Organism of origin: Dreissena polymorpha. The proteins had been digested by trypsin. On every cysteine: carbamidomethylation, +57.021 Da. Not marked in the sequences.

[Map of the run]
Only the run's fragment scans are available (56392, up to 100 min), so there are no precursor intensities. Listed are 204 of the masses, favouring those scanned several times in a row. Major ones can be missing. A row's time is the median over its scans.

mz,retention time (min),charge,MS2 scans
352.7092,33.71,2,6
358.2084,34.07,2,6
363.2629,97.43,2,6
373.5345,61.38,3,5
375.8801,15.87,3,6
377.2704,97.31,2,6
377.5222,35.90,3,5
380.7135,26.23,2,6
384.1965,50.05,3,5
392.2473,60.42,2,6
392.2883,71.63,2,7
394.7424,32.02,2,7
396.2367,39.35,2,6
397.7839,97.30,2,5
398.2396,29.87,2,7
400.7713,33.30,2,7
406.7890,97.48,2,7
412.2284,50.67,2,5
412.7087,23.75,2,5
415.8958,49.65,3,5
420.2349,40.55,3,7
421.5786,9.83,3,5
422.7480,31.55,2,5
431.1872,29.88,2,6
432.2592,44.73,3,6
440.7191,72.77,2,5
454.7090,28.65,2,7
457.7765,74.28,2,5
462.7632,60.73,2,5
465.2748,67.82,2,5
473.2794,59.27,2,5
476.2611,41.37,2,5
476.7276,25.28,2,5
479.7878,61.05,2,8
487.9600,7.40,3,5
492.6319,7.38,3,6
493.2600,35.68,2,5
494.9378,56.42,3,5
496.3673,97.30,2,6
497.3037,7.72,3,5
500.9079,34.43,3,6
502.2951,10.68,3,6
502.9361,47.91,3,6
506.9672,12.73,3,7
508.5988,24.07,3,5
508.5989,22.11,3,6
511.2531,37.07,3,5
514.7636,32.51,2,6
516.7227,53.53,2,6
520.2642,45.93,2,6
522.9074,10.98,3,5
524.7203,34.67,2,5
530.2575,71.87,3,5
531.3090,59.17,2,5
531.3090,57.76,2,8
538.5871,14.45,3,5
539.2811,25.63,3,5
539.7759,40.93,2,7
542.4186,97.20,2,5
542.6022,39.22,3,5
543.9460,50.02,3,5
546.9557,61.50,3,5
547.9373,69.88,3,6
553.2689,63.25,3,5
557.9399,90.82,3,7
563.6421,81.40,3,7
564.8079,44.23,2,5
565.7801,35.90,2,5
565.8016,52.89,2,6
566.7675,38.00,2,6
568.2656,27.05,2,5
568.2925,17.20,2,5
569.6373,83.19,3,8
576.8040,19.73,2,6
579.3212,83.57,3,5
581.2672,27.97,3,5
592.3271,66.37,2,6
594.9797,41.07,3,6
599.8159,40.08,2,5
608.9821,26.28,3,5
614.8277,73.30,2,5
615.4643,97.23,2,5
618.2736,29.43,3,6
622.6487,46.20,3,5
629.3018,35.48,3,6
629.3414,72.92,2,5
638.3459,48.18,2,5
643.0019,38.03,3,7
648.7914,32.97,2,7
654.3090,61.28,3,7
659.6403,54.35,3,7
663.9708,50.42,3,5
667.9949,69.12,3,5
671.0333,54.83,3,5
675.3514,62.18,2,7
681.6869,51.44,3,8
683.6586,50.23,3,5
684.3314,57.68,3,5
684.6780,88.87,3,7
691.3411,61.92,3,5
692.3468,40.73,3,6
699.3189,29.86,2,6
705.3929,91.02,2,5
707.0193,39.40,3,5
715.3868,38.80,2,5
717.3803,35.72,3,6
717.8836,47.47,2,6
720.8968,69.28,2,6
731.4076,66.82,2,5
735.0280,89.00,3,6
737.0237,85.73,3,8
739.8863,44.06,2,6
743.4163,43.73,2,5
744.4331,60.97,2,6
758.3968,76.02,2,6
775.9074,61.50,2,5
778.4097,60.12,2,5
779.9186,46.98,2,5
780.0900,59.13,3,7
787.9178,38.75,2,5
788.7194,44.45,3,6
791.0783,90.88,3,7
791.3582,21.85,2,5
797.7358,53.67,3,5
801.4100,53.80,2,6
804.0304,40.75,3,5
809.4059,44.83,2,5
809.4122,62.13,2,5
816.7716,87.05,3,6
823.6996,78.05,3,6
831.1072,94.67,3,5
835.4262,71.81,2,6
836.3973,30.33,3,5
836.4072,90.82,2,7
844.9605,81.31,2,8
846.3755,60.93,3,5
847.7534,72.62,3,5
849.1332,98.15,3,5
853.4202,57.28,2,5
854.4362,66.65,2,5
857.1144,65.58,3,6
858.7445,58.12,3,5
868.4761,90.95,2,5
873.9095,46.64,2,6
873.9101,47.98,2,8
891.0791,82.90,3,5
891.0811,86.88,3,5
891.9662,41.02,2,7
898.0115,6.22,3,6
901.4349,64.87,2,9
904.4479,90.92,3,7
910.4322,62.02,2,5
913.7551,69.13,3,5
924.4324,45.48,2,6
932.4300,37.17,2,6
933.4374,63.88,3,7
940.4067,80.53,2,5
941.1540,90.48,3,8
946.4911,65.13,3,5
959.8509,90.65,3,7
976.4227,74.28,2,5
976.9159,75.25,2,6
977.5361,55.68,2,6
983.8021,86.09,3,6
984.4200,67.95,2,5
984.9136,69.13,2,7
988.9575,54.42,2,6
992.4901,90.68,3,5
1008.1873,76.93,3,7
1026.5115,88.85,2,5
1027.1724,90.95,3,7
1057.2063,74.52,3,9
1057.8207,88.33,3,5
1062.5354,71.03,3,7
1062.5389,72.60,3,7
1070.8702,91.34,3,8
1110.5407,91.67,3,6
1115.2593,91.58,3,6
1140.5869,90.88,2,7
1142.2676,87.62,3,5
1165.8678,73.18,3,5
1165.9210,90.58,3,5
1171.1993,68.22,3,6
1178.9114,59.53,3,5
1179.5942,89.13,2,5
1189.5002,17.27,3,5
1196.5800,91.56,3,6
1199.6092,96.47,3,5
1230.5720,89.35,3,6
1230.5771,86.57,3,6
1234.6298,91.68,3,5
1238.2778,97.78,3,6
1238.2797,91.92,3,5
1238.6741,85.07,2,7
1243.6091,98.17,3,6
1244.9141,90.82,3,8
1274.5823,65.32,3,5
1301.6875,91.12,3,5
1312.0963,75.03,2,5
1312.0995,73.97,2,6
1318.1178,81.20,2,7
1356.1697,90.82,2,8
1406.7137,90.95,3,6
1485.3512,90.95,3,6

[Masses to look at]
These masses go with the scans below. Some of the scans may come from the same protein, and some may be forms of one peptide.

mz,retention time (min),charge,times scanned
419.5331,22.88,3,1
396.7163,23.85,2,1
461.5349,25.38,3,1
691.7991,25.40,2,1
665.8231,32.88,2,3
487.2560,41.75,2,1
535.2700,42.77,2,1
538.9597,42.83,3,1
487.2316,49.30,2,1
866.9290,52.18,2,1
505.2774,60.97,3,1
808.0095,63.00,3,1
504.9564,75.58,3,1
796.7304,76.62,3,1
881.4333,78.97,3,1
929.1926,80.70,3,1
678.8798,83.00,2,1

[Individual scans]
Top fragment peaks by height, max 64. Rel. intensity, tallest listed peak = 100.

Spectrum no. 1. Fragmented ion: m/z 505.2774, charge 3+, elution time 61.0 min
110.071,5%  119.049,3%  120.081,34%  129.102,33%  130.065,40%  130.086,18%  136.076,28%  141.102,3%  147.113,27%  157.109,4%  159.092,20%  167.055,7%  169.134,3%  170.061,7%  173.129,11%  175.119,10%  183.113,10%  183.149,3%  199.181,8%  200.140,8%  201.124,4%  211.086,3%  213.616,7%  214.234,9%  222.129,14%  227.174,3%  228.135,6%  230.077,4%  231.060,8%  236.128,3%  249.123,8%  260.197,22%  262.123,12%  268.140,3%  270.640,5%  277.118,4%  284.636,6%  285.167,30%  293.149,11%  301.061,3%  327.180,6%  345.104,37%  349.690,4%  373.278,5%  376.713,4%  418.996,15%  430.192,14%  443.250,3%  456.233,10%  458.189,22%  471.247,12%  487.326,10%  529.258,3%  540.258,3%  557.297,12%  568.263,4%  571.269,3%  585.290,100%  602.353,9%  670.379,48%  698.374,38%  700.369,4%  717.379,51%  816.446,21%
Identified fragments: 147.11 -> y1, 260.20 -> y2, 373.28 -> y3, 487.33 -> y4, 602.35 -> y5, 717.38 -> y6, 816.45 -> y7, 285.17 -> b2, 471.25 -> b3, 236.13 -> b3++, 585.29 -> b4, 293.15 -> b4++, 698.37 -> b5, 349.69 -> b5++, 571.27 -> b9++, 129.10 -> y1-H2O, 130.09 -> y1-NH3, 268.14 -> b2-NH3, 568.26 -> b4-NH3, 284.64 -> b4-NH3++, 443.25 -> a3, 557.30 -> a4, 670.38 -> a5, 199.18 -> internal-LL-CO, 200.14 -> internal-NL-CO, 227.17 -> internal-LL, 228.14 -> internal-NL, 230.08 -> internal-DN, 231.06 -> internal-DD, 345.10 -> internal-DDN, 458.19 -> internal-DDNL, 159.09 -> W immonium
Peptide: RQWNLVDDNLLK (99%)
Protein: a variant or close relative of 1,4-alpha-glucan branching enzyme (DPMN_007701, A0A9D4MWN9)

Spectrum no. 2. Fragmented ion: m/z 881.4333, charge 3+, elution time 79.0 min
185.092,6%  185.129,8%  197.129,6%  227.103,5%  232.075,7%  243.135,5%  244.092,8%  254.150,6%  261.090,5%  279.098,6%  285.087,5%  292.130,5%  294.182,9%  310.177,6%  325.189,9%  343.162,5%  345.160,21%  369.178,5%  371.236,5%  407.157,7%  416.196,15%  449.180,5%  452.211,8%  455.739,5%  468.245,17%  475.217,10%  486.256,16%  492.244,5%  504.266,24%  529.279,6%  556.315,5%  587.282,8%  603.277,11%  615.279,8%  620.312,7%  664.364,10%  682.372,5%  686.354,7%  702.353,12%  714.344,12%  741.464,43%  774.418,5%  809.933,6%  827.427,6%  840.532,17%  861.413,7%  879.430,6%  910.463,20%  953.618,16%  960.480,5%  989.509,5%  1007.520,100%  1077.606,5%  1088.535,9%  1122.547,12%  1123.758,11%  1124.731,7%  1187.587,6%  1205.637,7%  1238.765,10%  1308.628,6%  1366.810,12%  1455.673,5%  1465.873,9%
Identified fragments: 294.18 -> y2, 197.13 -> y3++, 556.32 -> y4, 910.46 -> y7, 455.74 -> y7++, 1007.52 -> y8, 504.27 -> y8++, 1122.55 -> y9, 1308.63 -> y10, 1455.67 -> y11, 486.26 -> b4, 682.37 -> b6, 960.48 -> b8, 1088.54 -> b9, 1187.59 -> b10, 989.51 -> y8-H2O, 369.18 -> b3-H2O, 185.09 -> b3-H2O++, 468.25 -> b4-H2O, 664.36 -> b6-H2O, 827.43 -> b7-H2O, 227.10 -> internal-PE, 244.09 -> internal-DQ, 279.10 -> internal-YD, 292.13 -> internal-QY, 343.16 -> internal-DQV, 407.16 -> internal-YDQ, 449.18 -> internal-FWD, 452.21 -> internal-PPEQ, 475.22 -> internal-PVYD, 603.28 -> internal-PVYDQ, 615.28 -> internal-PPEQY, 714.34 -> internal-PPEQYV
Peptide: EEKVPVYDQVFWDPPEQYVFK (99%)
Protein: 1,4-alpha-glucan branching enzyme (DPMN_007701, A0A9D4MWN9)

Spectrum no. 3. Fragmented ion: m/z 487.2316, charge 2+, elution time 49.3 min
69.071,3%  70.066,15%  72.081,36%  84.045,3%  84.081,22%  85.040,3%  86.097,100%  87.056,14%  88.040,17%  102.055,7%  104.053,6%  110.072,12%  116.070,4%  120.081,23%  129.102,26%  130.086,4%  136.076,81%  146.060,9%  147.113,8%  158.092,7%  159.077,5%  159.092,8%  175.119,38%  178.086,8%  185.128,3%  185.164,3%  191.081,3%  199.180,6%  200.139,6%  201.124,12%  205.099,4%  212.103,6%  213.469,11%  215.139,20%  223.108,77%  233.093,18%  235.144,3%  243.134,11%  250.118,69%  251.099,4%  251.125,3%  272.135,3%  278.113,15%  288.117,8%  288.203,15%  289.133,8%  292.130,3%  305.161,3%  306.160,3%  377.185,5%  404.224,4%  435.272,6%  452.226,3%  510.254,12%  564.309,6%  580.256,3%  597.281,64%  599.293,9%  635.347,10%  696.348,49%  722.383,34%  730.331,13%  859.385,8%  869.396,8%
Identified fragments: 175.12 -> y1, 306.16 -> y2, 510.25 -> y4, 597.28 -> y5, 696.35 -> y6, 278.11 -> b2, 377.19 -> b3, 158.09 -> y1-NH3, 289.13 -> y2-NH3, 580.26 -> y5-NH3, 87.06 -> a1, 250.12 -> a2, 205.10 -> internal-GF, 292.13 -> internal-SGF, 72.08 -> V immonium, 104.05 -> M immonium, 120.08 -> F immonium, 136.08 -> Y immonium
Peptide: NYVSGFMR (98%)
Protein: CAAX prenyl protease 2/Lysostaphin resistance protein A-like domain-containing protein (DPMN_180265, A0A9D4EI83)

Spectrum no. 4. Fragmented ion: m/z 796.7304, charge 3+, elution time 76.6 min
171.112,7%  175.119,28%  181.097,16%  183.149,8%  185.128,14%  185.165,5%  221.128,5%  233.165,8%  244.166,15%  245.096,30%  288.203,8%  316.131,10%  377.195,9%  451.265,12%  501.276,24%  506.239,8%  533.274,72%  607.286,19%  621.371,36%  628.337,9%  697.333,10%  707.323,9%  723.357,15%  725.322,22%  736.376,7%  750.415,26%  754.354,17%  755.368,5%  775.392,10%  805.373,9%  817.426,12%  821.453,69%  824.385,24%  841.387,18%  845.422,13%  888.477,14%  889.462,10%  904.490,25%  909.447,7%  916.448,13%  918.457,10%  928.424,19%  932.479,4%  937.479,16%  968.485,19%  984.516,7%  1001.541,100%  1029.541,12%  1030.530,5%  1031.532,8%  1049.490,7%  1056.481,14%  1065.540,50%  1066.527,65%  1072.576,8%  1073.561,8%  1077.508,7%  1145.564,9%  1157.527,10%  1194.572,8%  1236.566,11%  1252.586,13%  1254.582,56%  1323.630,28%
Identified fragments: 175.12 -> y1, 288.20 -> y2, 451.27 -> y3, 621.37 -> y5, 750.42 -> y6, 821.45 -> y7, 968.49 -> y8, 1065.54 -> y9, 533.27 -> y9++, 725.32 -> b7, 824.39 -> b8, 937.48 -> b9, 1066.53 -> b10, 1252.59 -> b11, 1323.63 -> b12, 904.49 -> y8-CH4SO, 1001.54 -> y9-CH4SO, 501.28 -> y9-CH4SO++, 1072.58 -> y10-CH4SO, 1049.49 -> b10-NH3, 775.39 -> parent-CH4SO+++, 171.11 -> internal-GI, 245.10 -> internal-PM(+15.99), 316.13 -> internal-EW
Peptide: TSDNGIHVLEWAPM(+15.99)AEGIYLR (99%)
Protein: 1,4-alpha-glucan branching enzyme (DPMN_007701, A0A9D4MWN9)

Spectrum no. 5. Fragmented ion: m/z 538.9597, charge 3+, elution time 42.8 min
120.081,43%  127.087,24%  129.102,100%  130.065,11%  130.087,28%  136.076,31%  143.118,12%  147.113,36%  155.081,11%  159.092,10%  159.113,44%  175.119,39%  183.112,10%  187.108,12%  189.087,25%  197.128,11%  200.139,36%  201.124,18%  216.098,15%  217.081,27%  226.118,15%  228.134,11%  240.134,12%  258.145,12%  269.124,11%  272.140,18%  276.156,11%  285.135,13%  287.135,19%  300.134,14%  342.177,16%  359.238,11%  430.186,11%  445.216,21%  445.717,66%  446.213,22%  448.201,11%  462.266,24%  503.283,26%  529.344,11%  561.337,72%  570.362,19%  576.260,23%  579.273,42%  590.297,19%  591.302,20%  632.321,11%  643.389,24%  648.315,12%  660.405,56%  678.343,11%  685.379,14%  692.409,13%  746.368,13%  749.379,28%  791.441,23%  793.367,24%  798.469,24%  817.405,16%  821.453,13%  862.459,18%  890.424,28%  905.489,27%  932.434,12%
Identified fragments: 147.11 -> y1, 276.16 -> y2, 503.28 -> y5, 632.32 -> y6, 746.37 -> y7, 817.41 -> y8, 932.43 -> y9, 570.36 -> b5, 798.47 -> b7, 129.10 -> y1-H2O, 130.09 -> y1-NH3, 258.15 -> y2-H2O, 678.34 -> y13-H2O++
Peptide: KLLSQIDANEGGLEK (99%)
Protein: a variant or close relative of 1,4-alpha-glucan branching enzyme (DPMN_007701, A0A9D4MWN9)

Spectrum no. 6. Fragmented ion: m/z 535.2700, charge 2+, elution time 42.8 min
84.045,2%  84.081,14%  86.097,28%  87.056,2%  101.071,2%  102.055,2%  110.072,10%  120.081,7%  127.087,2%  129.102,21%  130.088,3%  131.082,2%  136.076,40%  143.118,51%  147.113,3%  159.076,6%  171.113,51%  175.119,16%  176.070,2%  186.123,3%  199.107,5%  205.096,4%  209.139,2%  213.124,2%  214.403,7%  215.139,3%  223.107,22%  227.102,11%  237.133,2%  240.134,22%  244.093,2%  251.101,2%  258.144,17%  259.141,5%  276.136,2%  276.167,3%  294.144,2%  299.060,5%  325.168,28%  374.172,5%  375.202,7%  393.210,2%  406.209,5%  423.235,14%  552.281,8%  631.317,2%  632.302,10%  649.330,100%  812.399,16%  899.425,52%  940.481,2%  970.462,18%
Identified fragments: 175.12 -> y1, 276.17 -> y2, 423.24 -> y3, 552.28 -> y4, 649.33 -> y5, 325.17 -> y5++, 812.40 -> y6, 899.43 -> y7, 970.46 -> y8, 171.11 -> b2, 258.14 -> b3, 259.14 -> y2-NH3, 406.21 -> y3-NH3, 631.32 -> y5-H2O, 632.30 -> y5-NH3, 240.13 -> b3-H2O, 143.12 -> a2, 131.08 -> internal-AS-CO, 159.08 -> internal-AS, 199.11 -> internal-PE-CO, 223.11 -> internal-SY-CO, 227.10 -> internal-PE, 251.10 -> internal-SY, 374.17 -> internal-PEF, 84.05 -> E-H2O immonium, 102.06 -> E immonium, 120.08 -> F immonium, 136.08 -> Y immonium
Peptide: VASYPEFTR (99%)
Protein: 1,4-alpha-glucan branching enzyme (DPMN_007701, A0A9D4MWN9)

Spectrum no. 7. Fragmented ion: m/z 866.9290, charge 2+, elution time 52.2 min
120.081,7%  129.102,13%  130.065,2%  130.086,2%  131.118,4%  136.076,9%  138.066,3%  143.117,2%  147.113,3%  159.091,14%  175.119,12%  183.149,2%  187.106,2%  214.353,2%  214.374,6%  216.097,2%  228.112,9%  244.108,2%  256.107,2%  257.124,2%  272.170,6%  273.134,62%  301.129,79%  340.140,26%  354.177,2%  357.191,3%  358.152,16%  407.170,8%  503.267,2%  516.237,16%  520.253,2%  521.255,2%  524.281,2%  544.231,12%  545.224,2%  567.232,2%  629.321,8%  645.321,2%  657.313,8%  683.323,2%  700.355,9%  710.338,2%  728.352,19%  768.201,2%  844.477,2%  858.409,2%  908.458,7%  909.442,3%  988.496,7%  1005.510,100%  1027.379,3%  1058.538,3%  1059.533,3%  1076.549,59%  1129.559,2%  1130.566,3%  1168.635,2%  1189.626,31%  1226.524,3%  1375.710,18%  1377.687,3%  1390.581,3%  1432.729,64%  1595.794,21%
Identified fragments: 175.12 -> y1, 524.28 -> y4, 908.46 -> y8, 1005.51 -> y9, 1076.55 -> y10, 1189.63 -> y11, 1375.71 -> y12, 1432.73 -> y13, 1595.79 -> y14, 301.13 -> b2, 358.15 -> b3, 544.23 -> b4, 657.31 -> b5, 728.35 -> b6, 1058.54 -> y10-H2O, 340.14 -> b3-H2O, 710.34 -> b6-H2O, 273.13 -> a2, 516.24 -> a4, 629.32 -> a5, 700.36 -> a6, 858.41 -> parent-NH3++, 187.11 -> internal-VS, 244.11 -> internal-GW, 257.12 -> internal-QQ, 354.18 -> internal-PGAQ, 357.19 -> internal-GWL, 407.17 -> internal-YGW, 520.25 -> internal-YGWL, 136.08 -> Y immonium, 159.09 -> W immonium, 1059.53 -> y10-H2O M+1
Peptide: HYGWLAPGAQQYVSR (99%)
Protein: 1,4-alpha-glucan branching enzyme (DPMN_007701, A0A9D4MWN9)

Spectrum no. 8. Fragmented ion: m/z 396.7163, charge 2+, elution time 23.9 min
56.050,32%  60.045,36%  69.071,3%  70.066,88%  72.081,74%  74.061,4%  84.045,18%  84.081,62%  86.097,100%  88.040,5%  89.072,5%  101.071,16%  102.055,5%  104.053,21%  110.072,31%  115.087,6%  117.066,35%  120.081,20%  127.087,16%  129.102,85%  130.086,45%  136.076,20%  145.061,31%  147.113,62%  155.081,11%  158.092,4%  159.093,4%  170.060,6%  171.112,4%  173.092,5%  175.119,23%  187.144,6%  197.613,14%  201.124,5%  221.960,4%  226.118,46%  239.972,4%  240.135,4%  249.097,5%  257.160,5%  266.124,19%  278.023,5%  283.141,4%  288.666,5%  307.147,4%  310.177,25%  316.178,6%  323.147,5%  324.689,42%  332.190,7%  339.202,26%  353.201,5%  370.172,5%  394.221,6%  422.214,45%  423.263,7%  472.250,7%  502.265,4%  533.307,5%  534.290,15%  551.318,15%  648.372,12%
Identified fragments: 147.11 -> y1, 310.18 -> y2, 423.26 -> y3, 551.32 -> y4, 648.37 -> y5, 324.69 -> y5++, 353.20 -> y6++, 145.06 -> b2, 370.17 -> b4, 129.10 -> y1-H2O, 130.09 -> y1-NH3, 533.31 -> y4-H2O, 534.29 -> y4-NH3, 316.18 -> y5-NH3++, 60.05 -> a1, 117.07 -> a2, 127.09 -> internal-GP-CO, 155.08 -> internal-GP, 226.12 -> internal-PQ, 283.14 -> internal-GPQ, 339.20 -> internal-PQI, 502.27 -> internal-PQIY, 70.07 -> P immonium, 84.05 -> Q-NH3 immonium, 84.08 -> K-NH3 immonium, 86.10 -> L/I immonium, 101.07 -> Q immonium, 136.08 -> Y immonium
Peptide: SGPQIYK (99%)
Protein: ARHGEF1-like PH domain-containing protein (DPMN_078424, A0A9D3YQH3)

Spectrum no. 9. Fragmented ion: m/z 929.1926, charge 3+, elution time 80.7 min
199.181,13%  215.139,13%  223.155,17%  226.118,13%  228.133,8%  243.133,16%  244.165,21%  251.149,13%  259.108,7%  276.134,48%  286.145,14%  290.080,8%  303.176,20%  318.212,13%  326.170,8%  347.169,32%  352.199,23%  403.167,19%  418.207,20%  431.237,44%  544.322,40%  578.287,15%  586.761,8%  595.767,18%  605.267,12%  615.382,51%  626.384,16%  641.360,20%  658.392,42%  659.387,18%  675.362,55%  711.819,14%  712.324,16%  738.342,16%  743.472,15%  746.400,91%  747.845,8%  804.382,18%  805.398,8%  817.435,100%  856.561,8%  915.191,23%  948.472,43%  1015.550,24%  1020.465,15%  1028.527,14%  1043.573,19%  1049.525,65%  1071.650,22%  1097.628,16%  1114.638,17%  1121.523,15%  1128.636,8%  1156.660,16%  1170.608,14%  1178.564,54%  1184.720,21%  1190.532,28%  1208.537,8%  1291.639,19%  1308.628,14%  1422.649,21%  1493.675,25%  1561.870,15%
Identified fragments: none
Peptide: no confident match

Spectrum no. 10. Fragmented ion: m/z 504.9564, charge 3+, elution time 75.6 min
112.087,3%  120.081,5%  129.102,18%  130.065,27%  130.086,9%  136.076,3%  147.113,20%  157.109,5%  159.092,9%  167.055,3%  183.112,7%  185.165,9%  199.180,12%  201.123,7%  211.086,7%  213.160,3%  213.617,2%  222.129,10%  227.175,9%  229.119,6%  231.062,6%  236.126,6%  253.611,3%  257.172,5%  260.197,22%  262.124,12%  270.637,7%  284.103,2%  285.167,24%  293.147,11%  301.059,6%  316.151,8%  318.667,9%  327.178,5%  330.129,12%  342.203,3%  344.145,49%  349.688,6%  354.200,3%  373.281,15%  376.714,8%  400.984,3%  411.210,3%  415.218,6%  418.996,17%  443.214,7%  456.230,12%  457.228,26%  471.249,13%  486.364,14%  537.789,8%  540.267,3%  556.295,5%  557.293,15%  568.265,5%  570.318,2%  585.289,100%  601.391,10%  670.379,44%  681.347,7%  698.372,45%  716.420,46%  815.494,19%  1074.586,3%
Identified fragments: 147.11 -> y1, 260.20 -> y2, 373.28 -> y3, 486.36 -> y4, 601.39 -> y5, 716.42 -> y6, 815.49 -> y7, 285.17 -> b2, 471.25 -> b3, 236.13 -> b3++, 585.29 -> b4, 293.15 -> b4++, 698.37 -> b5, 349.69 -> b5++, 129.10 -> y1-H2O, 130.09 -> y1-NH3, 568.27 -> b4-NH3, 681.35 -> b5-NH3, 257.17 -> a2, 557.29 -> a4, 670.38 -> a5, 185.17 -> internal-LV-CO, 199.18 -> internal-IL-CO, 201.12 -> internal-DI-CO, 213.16 -> internal-LV, 227.18 -> internal-IL, 229.12 -> internal-DI, 231.06 -> internal-DD, 330.13 -> internal-VDD, 342.20 -> internal-DIL, 344.15 -> internal-DDI, 443.21 -> internal-LVDD, 457.23 -> internal-DDIL, 112.09 -> R-NH3 immonium, 159.09 -> W immonium
Peptide: RQWNLVDDILLK (99%)
Protein: 1,4-alpha-glucan branching enzyme (DPMN_007701, A0A9D4MWN9)

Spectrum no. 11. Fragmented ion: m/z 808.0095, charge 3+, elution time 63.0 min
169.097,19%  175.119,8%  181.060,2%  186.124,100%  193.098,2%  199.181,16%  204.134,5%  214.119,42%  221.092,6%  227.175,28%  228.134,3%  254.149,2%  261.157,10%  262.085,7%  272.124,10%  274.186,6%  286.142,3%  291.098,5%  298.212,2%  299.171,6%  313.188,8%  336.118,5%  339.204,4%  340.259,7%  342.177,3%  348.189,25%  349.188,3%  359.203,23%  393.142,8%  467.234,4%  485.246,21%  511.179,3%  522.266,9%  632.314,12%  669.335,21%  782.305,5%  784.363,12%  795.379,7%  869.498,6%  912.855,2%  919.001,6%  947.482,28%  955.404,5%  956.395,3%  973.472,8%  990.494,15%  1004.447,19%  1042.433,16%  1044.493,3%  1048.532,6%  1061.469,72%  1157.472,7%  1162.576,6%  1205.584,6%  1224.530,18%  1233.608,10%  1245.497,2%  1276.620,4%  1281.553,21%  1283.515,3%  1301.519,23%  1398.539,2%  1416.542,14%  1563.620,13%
Identified fragments: 204.13 -> y2, 261.16 -> y3, 348.19 -> y4, 485.25 -> y5, 632.31 -> y6, 795.38 -> y7, 955.40 -> y8, 1042.43 -> y9, 1157.47 -> y10, 1301.52 -> y12, 1416.54 -> y13, 1563.62 -> y14, 782.31 -> y14++, 912.86 -> y16++, 214.12 -> b2, 313.19 -> b3, 1283.52 -> y12-H2O, 1398.54 -> y13-H2O, 467.23 -> b5-H2O, 186.12 -> a2, 228.13 -> internal-LN, 262.09 -> internal-NM(+15.99), 272.12 -> internal-VDG, 286.14 -> internal-DGL
Peptide: NVVDGLNM(+15.99)FDGSDSCYFHSGGK (99%)
Protein: 1,4-alpha-glucan branching enzyme (DPMN_007701, A0A9D4MWN9)

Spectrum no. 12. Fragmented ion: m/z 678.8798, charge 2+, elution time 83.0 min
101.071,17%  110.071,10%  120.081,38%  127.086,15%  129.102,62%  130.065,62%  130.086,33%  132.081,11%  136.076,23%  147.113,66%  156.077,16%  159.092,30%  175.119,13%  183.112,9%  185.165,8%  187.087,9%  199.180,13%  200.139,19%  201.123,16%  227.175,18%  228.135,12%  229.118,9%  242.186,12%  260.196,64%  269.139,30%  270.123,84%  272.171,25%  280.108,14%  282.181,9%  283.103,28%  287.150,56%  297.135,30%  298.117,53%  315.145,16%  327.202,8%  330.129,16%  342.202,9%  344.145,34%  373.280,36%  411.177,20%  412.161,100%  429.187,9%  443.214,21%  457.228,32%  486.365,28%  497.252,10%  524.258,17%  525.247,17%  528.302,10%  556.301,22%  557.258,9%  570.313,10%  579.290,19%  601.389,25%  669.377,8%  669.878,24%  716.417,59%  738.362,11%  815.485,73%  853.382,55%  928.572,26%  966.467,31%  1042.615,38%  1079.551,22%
Relative to scan 10, this peptide measures about 156.10 Da lighter. Shared peaks include scan 10's y1, y2, y3, y4, y5, y6 and y7. Moved by the same mass: scan 10's b3 to 315.15 (b2 here), b4 to 429.19 (b3 here).
Identified fragments: 147.11 -> y1, 260.20 -> y2, 373.28 -> y3, 486.37 -> y4, 601.39 -> y5, 716.42 -> y6, 815.49 -> y7, 928.57 -> y8, 1042.62 -> y9, 315.15 -> b2, 429.19 -> b3, 129.10 -> y1-H2O, 130.09 -> y1-NH3, 242.19 -> y2-H2O, 297.14 -> b2-H2O, 298.12 -> b2-NH3, 411.18 -> b3-H2O, 412.16 -> b3-NH3, 524.26 -> b4-H2O, 525.25 -> b4-NH3, 738.36 -> b6-H2O, 853.38 -> b7-H2O, 966.47 -> b8-H2O, 1079.55 -> b9-H2O, 101.07 -> a1, 287.15 -> a2, 669.88 -> parent-H2O++, 199.18 -> internal-IL-CO, 200.14 -> internal-NL-CO, 201.12 -> internal-DI-CO, 227.18 -> internal-IL, 228.14 -> internal-NL, 229.12 -> internal-DI, 327.20 -> internal-NLV, 330.13 -> internal-VDD, 342.20 -> internal-DIL, 344.15 -> internal-DDI, 443.21 -> internal-LVDD, 457.23 -> internal-DDIL, 159.09 -> W immonium
Peptide: QWNLVDDILLK (99%)
Protein: 1,4-alpha-glucan branching enzyme (DPMN_007701, A0A9D4MWN9)

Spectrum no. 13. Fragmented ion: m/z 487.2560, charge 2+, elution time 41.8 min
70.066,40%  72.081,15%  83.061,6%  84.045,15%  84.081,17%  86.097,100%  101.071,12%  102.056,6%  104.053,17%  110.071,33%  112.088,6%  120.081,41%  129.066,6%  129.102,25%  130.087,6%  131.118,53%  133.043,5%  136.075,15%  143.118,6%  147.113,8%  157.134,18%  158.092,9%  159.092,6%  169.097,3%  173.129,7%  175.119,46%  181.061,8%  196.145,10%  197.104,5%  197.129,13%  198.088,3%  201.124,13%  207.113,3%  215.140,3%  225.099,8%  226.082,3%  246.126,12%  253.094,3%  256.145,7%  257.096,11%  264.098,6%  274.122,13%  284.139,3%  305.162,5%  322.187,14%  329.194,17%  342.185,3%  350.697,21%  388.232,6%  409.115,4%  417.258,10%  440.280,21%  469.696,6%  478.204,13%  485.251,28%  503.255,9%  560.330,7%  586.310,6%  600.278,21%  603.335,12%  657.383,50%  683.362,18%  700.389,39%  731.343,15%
Identified fragments: 175.12 -> y1, 417.26 -> y3, 603.34 -> y4, 700.39 -> y5, 350.70 -> y5++, 274.12 -> b2, 158.09 -> y1-NH3, 329.19 -> y2-NH3, 586.31 -> y4-NH3, 683.36 -> y5-NH3, 342.19 -> y5-NH3++, 246.13 -> a2, 70.07 -> P immonium, 86.10 -> L/I immonium, 112.09 -> R-NH3 immonium, 133.04 -> C(cam) immonium, 159.09 -> W immonium
Peptide: LCPWAK(+43.01)R (90%)
Protein: 1,4-alpha-glucan branching enzyme (DPMN_007701, A0A9D4MWN9)

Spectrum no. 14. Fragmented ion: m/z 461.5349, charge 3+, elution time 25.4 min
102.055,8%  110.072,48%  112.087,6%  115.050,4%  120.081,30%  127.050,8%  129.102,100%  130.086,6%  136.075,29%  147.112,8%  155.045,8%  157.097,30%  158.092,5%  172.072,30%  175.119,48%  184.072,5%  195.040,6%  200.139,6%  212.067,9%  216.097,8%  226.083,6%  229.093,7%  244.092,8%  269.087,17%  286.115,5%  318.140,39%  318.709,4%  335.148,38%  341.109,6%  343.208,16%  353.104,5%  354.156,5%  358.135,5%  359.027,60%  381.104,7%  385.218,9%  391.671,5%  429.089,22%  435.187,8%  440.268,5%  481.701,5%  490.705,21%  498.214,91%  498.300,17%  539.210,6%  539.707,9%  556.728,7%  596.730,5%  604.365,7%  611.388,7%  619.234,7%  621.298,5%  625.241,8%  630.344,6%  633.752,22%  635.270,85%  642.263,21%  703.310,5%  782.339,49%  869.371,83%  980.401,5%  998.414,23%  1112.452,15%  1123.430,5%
Identified fragments: 175.12 -> y1, 335.15 -> y2, 498.21 -> y3, 635.27 -> y4, 318.14 -> y4++, 782.34 -> y5, 391.67 -> y5++, 869.37 -> y6, 435.19 -> y6++, 998.41 -> y7, 1112.45 -> y8, 556.73 -> y8++, 642.26 -> y10++, 157.10 -> b2, 158.09 -> y1-NH3, 980.40 -> y7-H2O, 490.71 -> y7-H2O++, 633.75 -> y10-NH3++, 129.10 -> a2, 172.07 -> internal-GN, 216.10 -> internal-NE-CO, 226.08 -> internal-NE-H2O, 229.09 -> internal-NN, 244.09 -> internal-NE, 286.12 -> internal-GNN, 358.14 -> internal-NNE, 102.06 -> E immonium, 110.07 -> H immonium, 112.09 -> R-NH3 immonium, 120.08 -> F immonium, 136.08 -> Y immonium
Peptide: VGNNESFHYCR (99%)
Protein: 1,4-alpha-glucan branching enzyme (DPMN_007701, A0A9D4MWN9)
Another precursor seems to contribute: RVEIIANDQGNR (3+), giving 385.22 -> b3, 498.30 -> b4, 611.39 -> b5, 703.31 -> y6

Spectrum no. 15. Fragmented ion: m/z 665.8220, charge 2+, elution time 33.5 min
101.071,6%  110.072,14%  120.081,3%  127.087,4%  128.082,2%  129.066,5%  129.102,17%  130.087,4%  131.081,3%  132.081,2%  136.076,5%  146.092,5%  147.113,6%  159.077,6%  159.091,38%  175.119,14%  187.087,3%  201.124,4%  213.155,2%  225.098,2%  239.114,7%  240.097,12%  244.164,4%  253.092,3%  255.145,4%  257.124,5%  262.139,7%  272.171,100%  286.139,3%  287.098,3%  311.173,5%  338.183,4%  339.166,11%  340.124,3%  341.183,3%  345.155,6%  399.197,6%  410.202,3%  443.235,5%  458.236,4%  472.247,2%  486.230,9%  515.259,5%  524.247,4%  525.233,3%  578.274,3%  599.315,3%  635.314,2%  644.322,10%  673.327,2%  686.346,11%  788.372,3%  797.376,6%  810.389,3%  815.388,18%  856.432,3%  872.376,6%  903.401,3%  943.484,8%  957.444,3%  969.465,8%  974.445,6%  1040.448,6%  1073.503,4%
Identified fragments: 175.12 -> y1, 272.17 -> y2, 458.24 -> y4, 515.26 -> y5, 788.37 -> y7, 903.40 -> y8, 974.45 -> y9, 1073.50 -> y10, 257.12 -> b2, 255.15 -> y2-NH3, 239.11 -> b2-H2O, 240.10 -> b2-NH3, 338.18 -> b3-H2O, 339.17 -> b3-NH3, 410.20 -> b4-NH3, 524.25 -> b5-H2O, 525.23 -> b5-NH3, 1040.45 -> b10-H2O, 101.07 -> a1, 129.07 -> internal-GA, 286.14 -> internal-VAD
Peptide: QQVADCIGADPR as its M+1 isotope (90%)
Protein: cysteine desulfurase (DPMN_070462, A0A9D3Z366)

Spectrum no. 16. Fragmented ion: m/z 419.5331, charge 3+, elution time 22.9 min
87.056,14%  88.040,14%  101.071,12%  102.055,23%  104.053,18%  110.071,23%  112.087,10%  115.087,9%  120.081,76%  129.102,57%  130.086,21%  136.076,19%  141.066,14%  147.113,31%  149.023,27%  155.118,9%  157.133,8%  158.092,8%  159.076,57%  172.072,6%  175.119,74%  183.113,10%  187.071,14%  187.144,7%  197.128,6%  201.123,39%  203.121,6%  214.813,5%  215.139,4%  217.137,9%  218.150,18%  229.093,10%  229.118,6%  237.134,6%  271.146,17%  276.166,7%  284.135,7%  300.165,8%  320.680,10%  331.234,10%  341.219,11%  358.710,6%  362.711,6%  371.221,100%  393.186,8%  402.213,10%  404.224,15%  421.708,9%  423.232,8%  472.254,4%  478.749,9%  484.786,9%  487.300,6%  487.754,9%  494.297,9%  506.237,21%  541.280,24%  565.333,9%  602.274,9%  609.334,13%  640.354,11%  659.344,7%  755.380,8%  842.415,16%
Identified fragments: 175.12 -> y1, 276.17 -> y2, 404.22 -> y3, 541.28 -> y4, 271.15 -> y4++, 640.35 -> y5, 320.68 -> y5++, 755.38 -> y6, 842.42 -> y7, 421.71 -> y7++, 187.07 -> b2, 158.09 -> y1-NH3, 88.04 -> a1, 159.08 -> a2, 101.07 -> Q immonium, 110.07 -> H immonium, 112.09 -> R-NH3 immonium
Peptide: DADLSDVHQTR (99%)
Protein: GDP-L-fucose synthase (DPMN_046022, A0A9D4D7M2)

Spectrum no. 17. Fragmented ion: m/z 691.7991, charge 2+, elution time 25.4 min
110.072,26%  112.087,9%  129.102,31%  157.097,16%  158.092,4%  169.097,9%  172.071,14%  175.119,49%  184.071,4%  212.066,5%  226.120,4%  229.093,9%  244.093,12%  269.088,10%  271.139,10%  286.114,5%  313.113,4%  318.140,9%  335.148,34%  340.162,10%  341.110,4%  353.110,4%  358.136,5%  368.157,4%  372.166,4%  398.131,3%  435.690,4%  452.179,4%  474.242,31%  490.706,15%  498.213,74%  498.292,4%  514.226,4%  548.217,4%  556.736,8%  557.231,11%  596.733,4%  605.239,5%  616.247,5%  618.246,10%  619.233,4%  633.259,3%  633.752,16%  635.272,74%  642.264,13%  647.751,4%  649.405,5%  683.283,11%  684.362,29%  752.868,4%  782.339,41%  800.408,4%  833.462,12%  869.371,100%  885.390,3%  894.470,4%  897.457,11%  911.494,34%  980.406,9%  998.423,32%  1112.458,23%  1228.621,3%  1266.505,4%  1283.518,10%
Same neutral mass as scan 14, in a different charge state and at about the same time. The peaks in common include scan 14's y3, y4, y5, y6, y7, y8, y8++ and y10++.
Identified fragments: 175.12 -> y1, 335.15 -> y2, 498.21 -> y3, 635.27 -> y4, 782.34 -> y5, 869.37 -> y6, 998.42 -> y7, 1112.46 -> y8, 556.74 -> y8++, 1283.52 -> y10, 642.26 -> y10++, 157.10 -> b2, 271.14 -> b3, 514.23 -> b5, 885.39 -> b8, 158.09 -> y1-NH3, 618.25 -> y4-NH3, 980.41 -> y7-H2O, 490.71 -> y7-H2O++, 548.22 -> y8-NH3++, 605.24 -> y9-NH3++, 1266.51 -> y10-NH3, 633.26 -> y10-H2O++, 633.75 -> y10-NH3++, 368.16 -> b4-NH3, 129.10 -> a2, 683.28 -> parent-NH3++, 172.07 -> internal-GN, 229.09 -> internal-NN, 244.09 -> internal-NE, 286.11 -> internal-GNN, 358.14 -> internal-NNE, 372.17 -> internal-SFH, 110.07 -> H immonium, 112.09 -> R-NH3 immonium
Peptide: VGNNESFHYCR (99%)
Protein: 1,4-alpha-glucan branching enzyme (DPMN_007701, A0A9D4MWN9)

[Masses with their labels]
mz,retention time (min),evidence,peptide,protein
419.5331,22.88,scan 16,DADLSDVHQTR,GDP-L-fucose synthase (A0A9D4D7M2)
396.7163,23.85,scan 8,SGPQIYK,ARHGEF1-like PH domain-containing protein (A0A9D3YQH3)
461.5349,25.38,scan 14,VGNNESFHYCR,"1,4-alpha-glucan branching enzyme (A0A9D4MWN9)"
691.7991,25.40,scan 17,VGNNESFHYCR,"1,4-alpha-glucan branching enzyme (A0A9D4MWN9)"
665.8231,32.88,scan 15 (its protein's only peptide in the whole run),QQVADCIGADPR as its M+1 isotope,cysteine desulfurase (A0A9D3Z366) (rests on one peptide)
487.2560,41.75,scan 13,LCPWAK(+43.01)R,"1,4-alpha-glucan branching enzyme (A0A9D4MWN9)"
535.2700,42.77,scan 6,VASYPEFTR,"1,4-alpha-glucan branching enzyme (A0A9D4MWN9)"
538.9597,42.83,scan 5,KLLSQIDANEGGLEK,"a variant or close relative of 1,4-alpha-glucan branching enzyme (A0A9D4MWN9)"
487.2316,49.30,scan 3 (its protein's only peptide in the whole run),NYVSGFMR,CAAX prenyl protease 2/Lysostaphin resistance protein A-like domain-containing protein (A0A9D4EI83) (rests on one peptide)
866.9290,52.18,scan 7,HYGWLAPGAQQYVSR,"1,4-alpha-glucan branching enzyme (A0A9D4MWN9)"
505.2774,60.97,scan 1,RQWNLVDDNLLK,"a variant or close relative of 1,4-alpha-glucan branching enzyme (A0A9D4MWN9)"
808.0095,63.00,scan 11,NVVDGLNM(+15.99)FDGSDSCYFHSGGK,"1,4-alpha-glucan branching enzyme (A0A9D4MWN9)"
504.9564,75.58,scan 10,RQWNLVDDILLK,"1,4-alpha-glucan branching enzyme (A0A9D4MWN9)"
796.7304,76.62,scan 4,TSDNGIHVLEWAPM(+15.99)AEGIYLR,"1,4-alpha-glucan branching enzyme (A0A9D4MWN9)"
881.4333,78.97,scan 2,EEKVPVYDQVFWDPPEQYVFK,"1,4-alpha-glucan branching enzyme (A0A9D4MWN9)"
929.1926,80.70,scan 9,not assigned,-
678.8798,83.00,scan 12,QWNLVDDILLK,"1,4-alpha-glucan branching enzyme (A0A9D4MWN9)"

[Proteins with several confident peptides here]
- Scans 1, 2, 4, 5, 6, 7, 10, 11, 12, 13, 14 and 17: 11 peptides of 1,4-alpha-glucan branching enzyme (DPMN_007701, A0A9D4MWN9) or of its close relatives.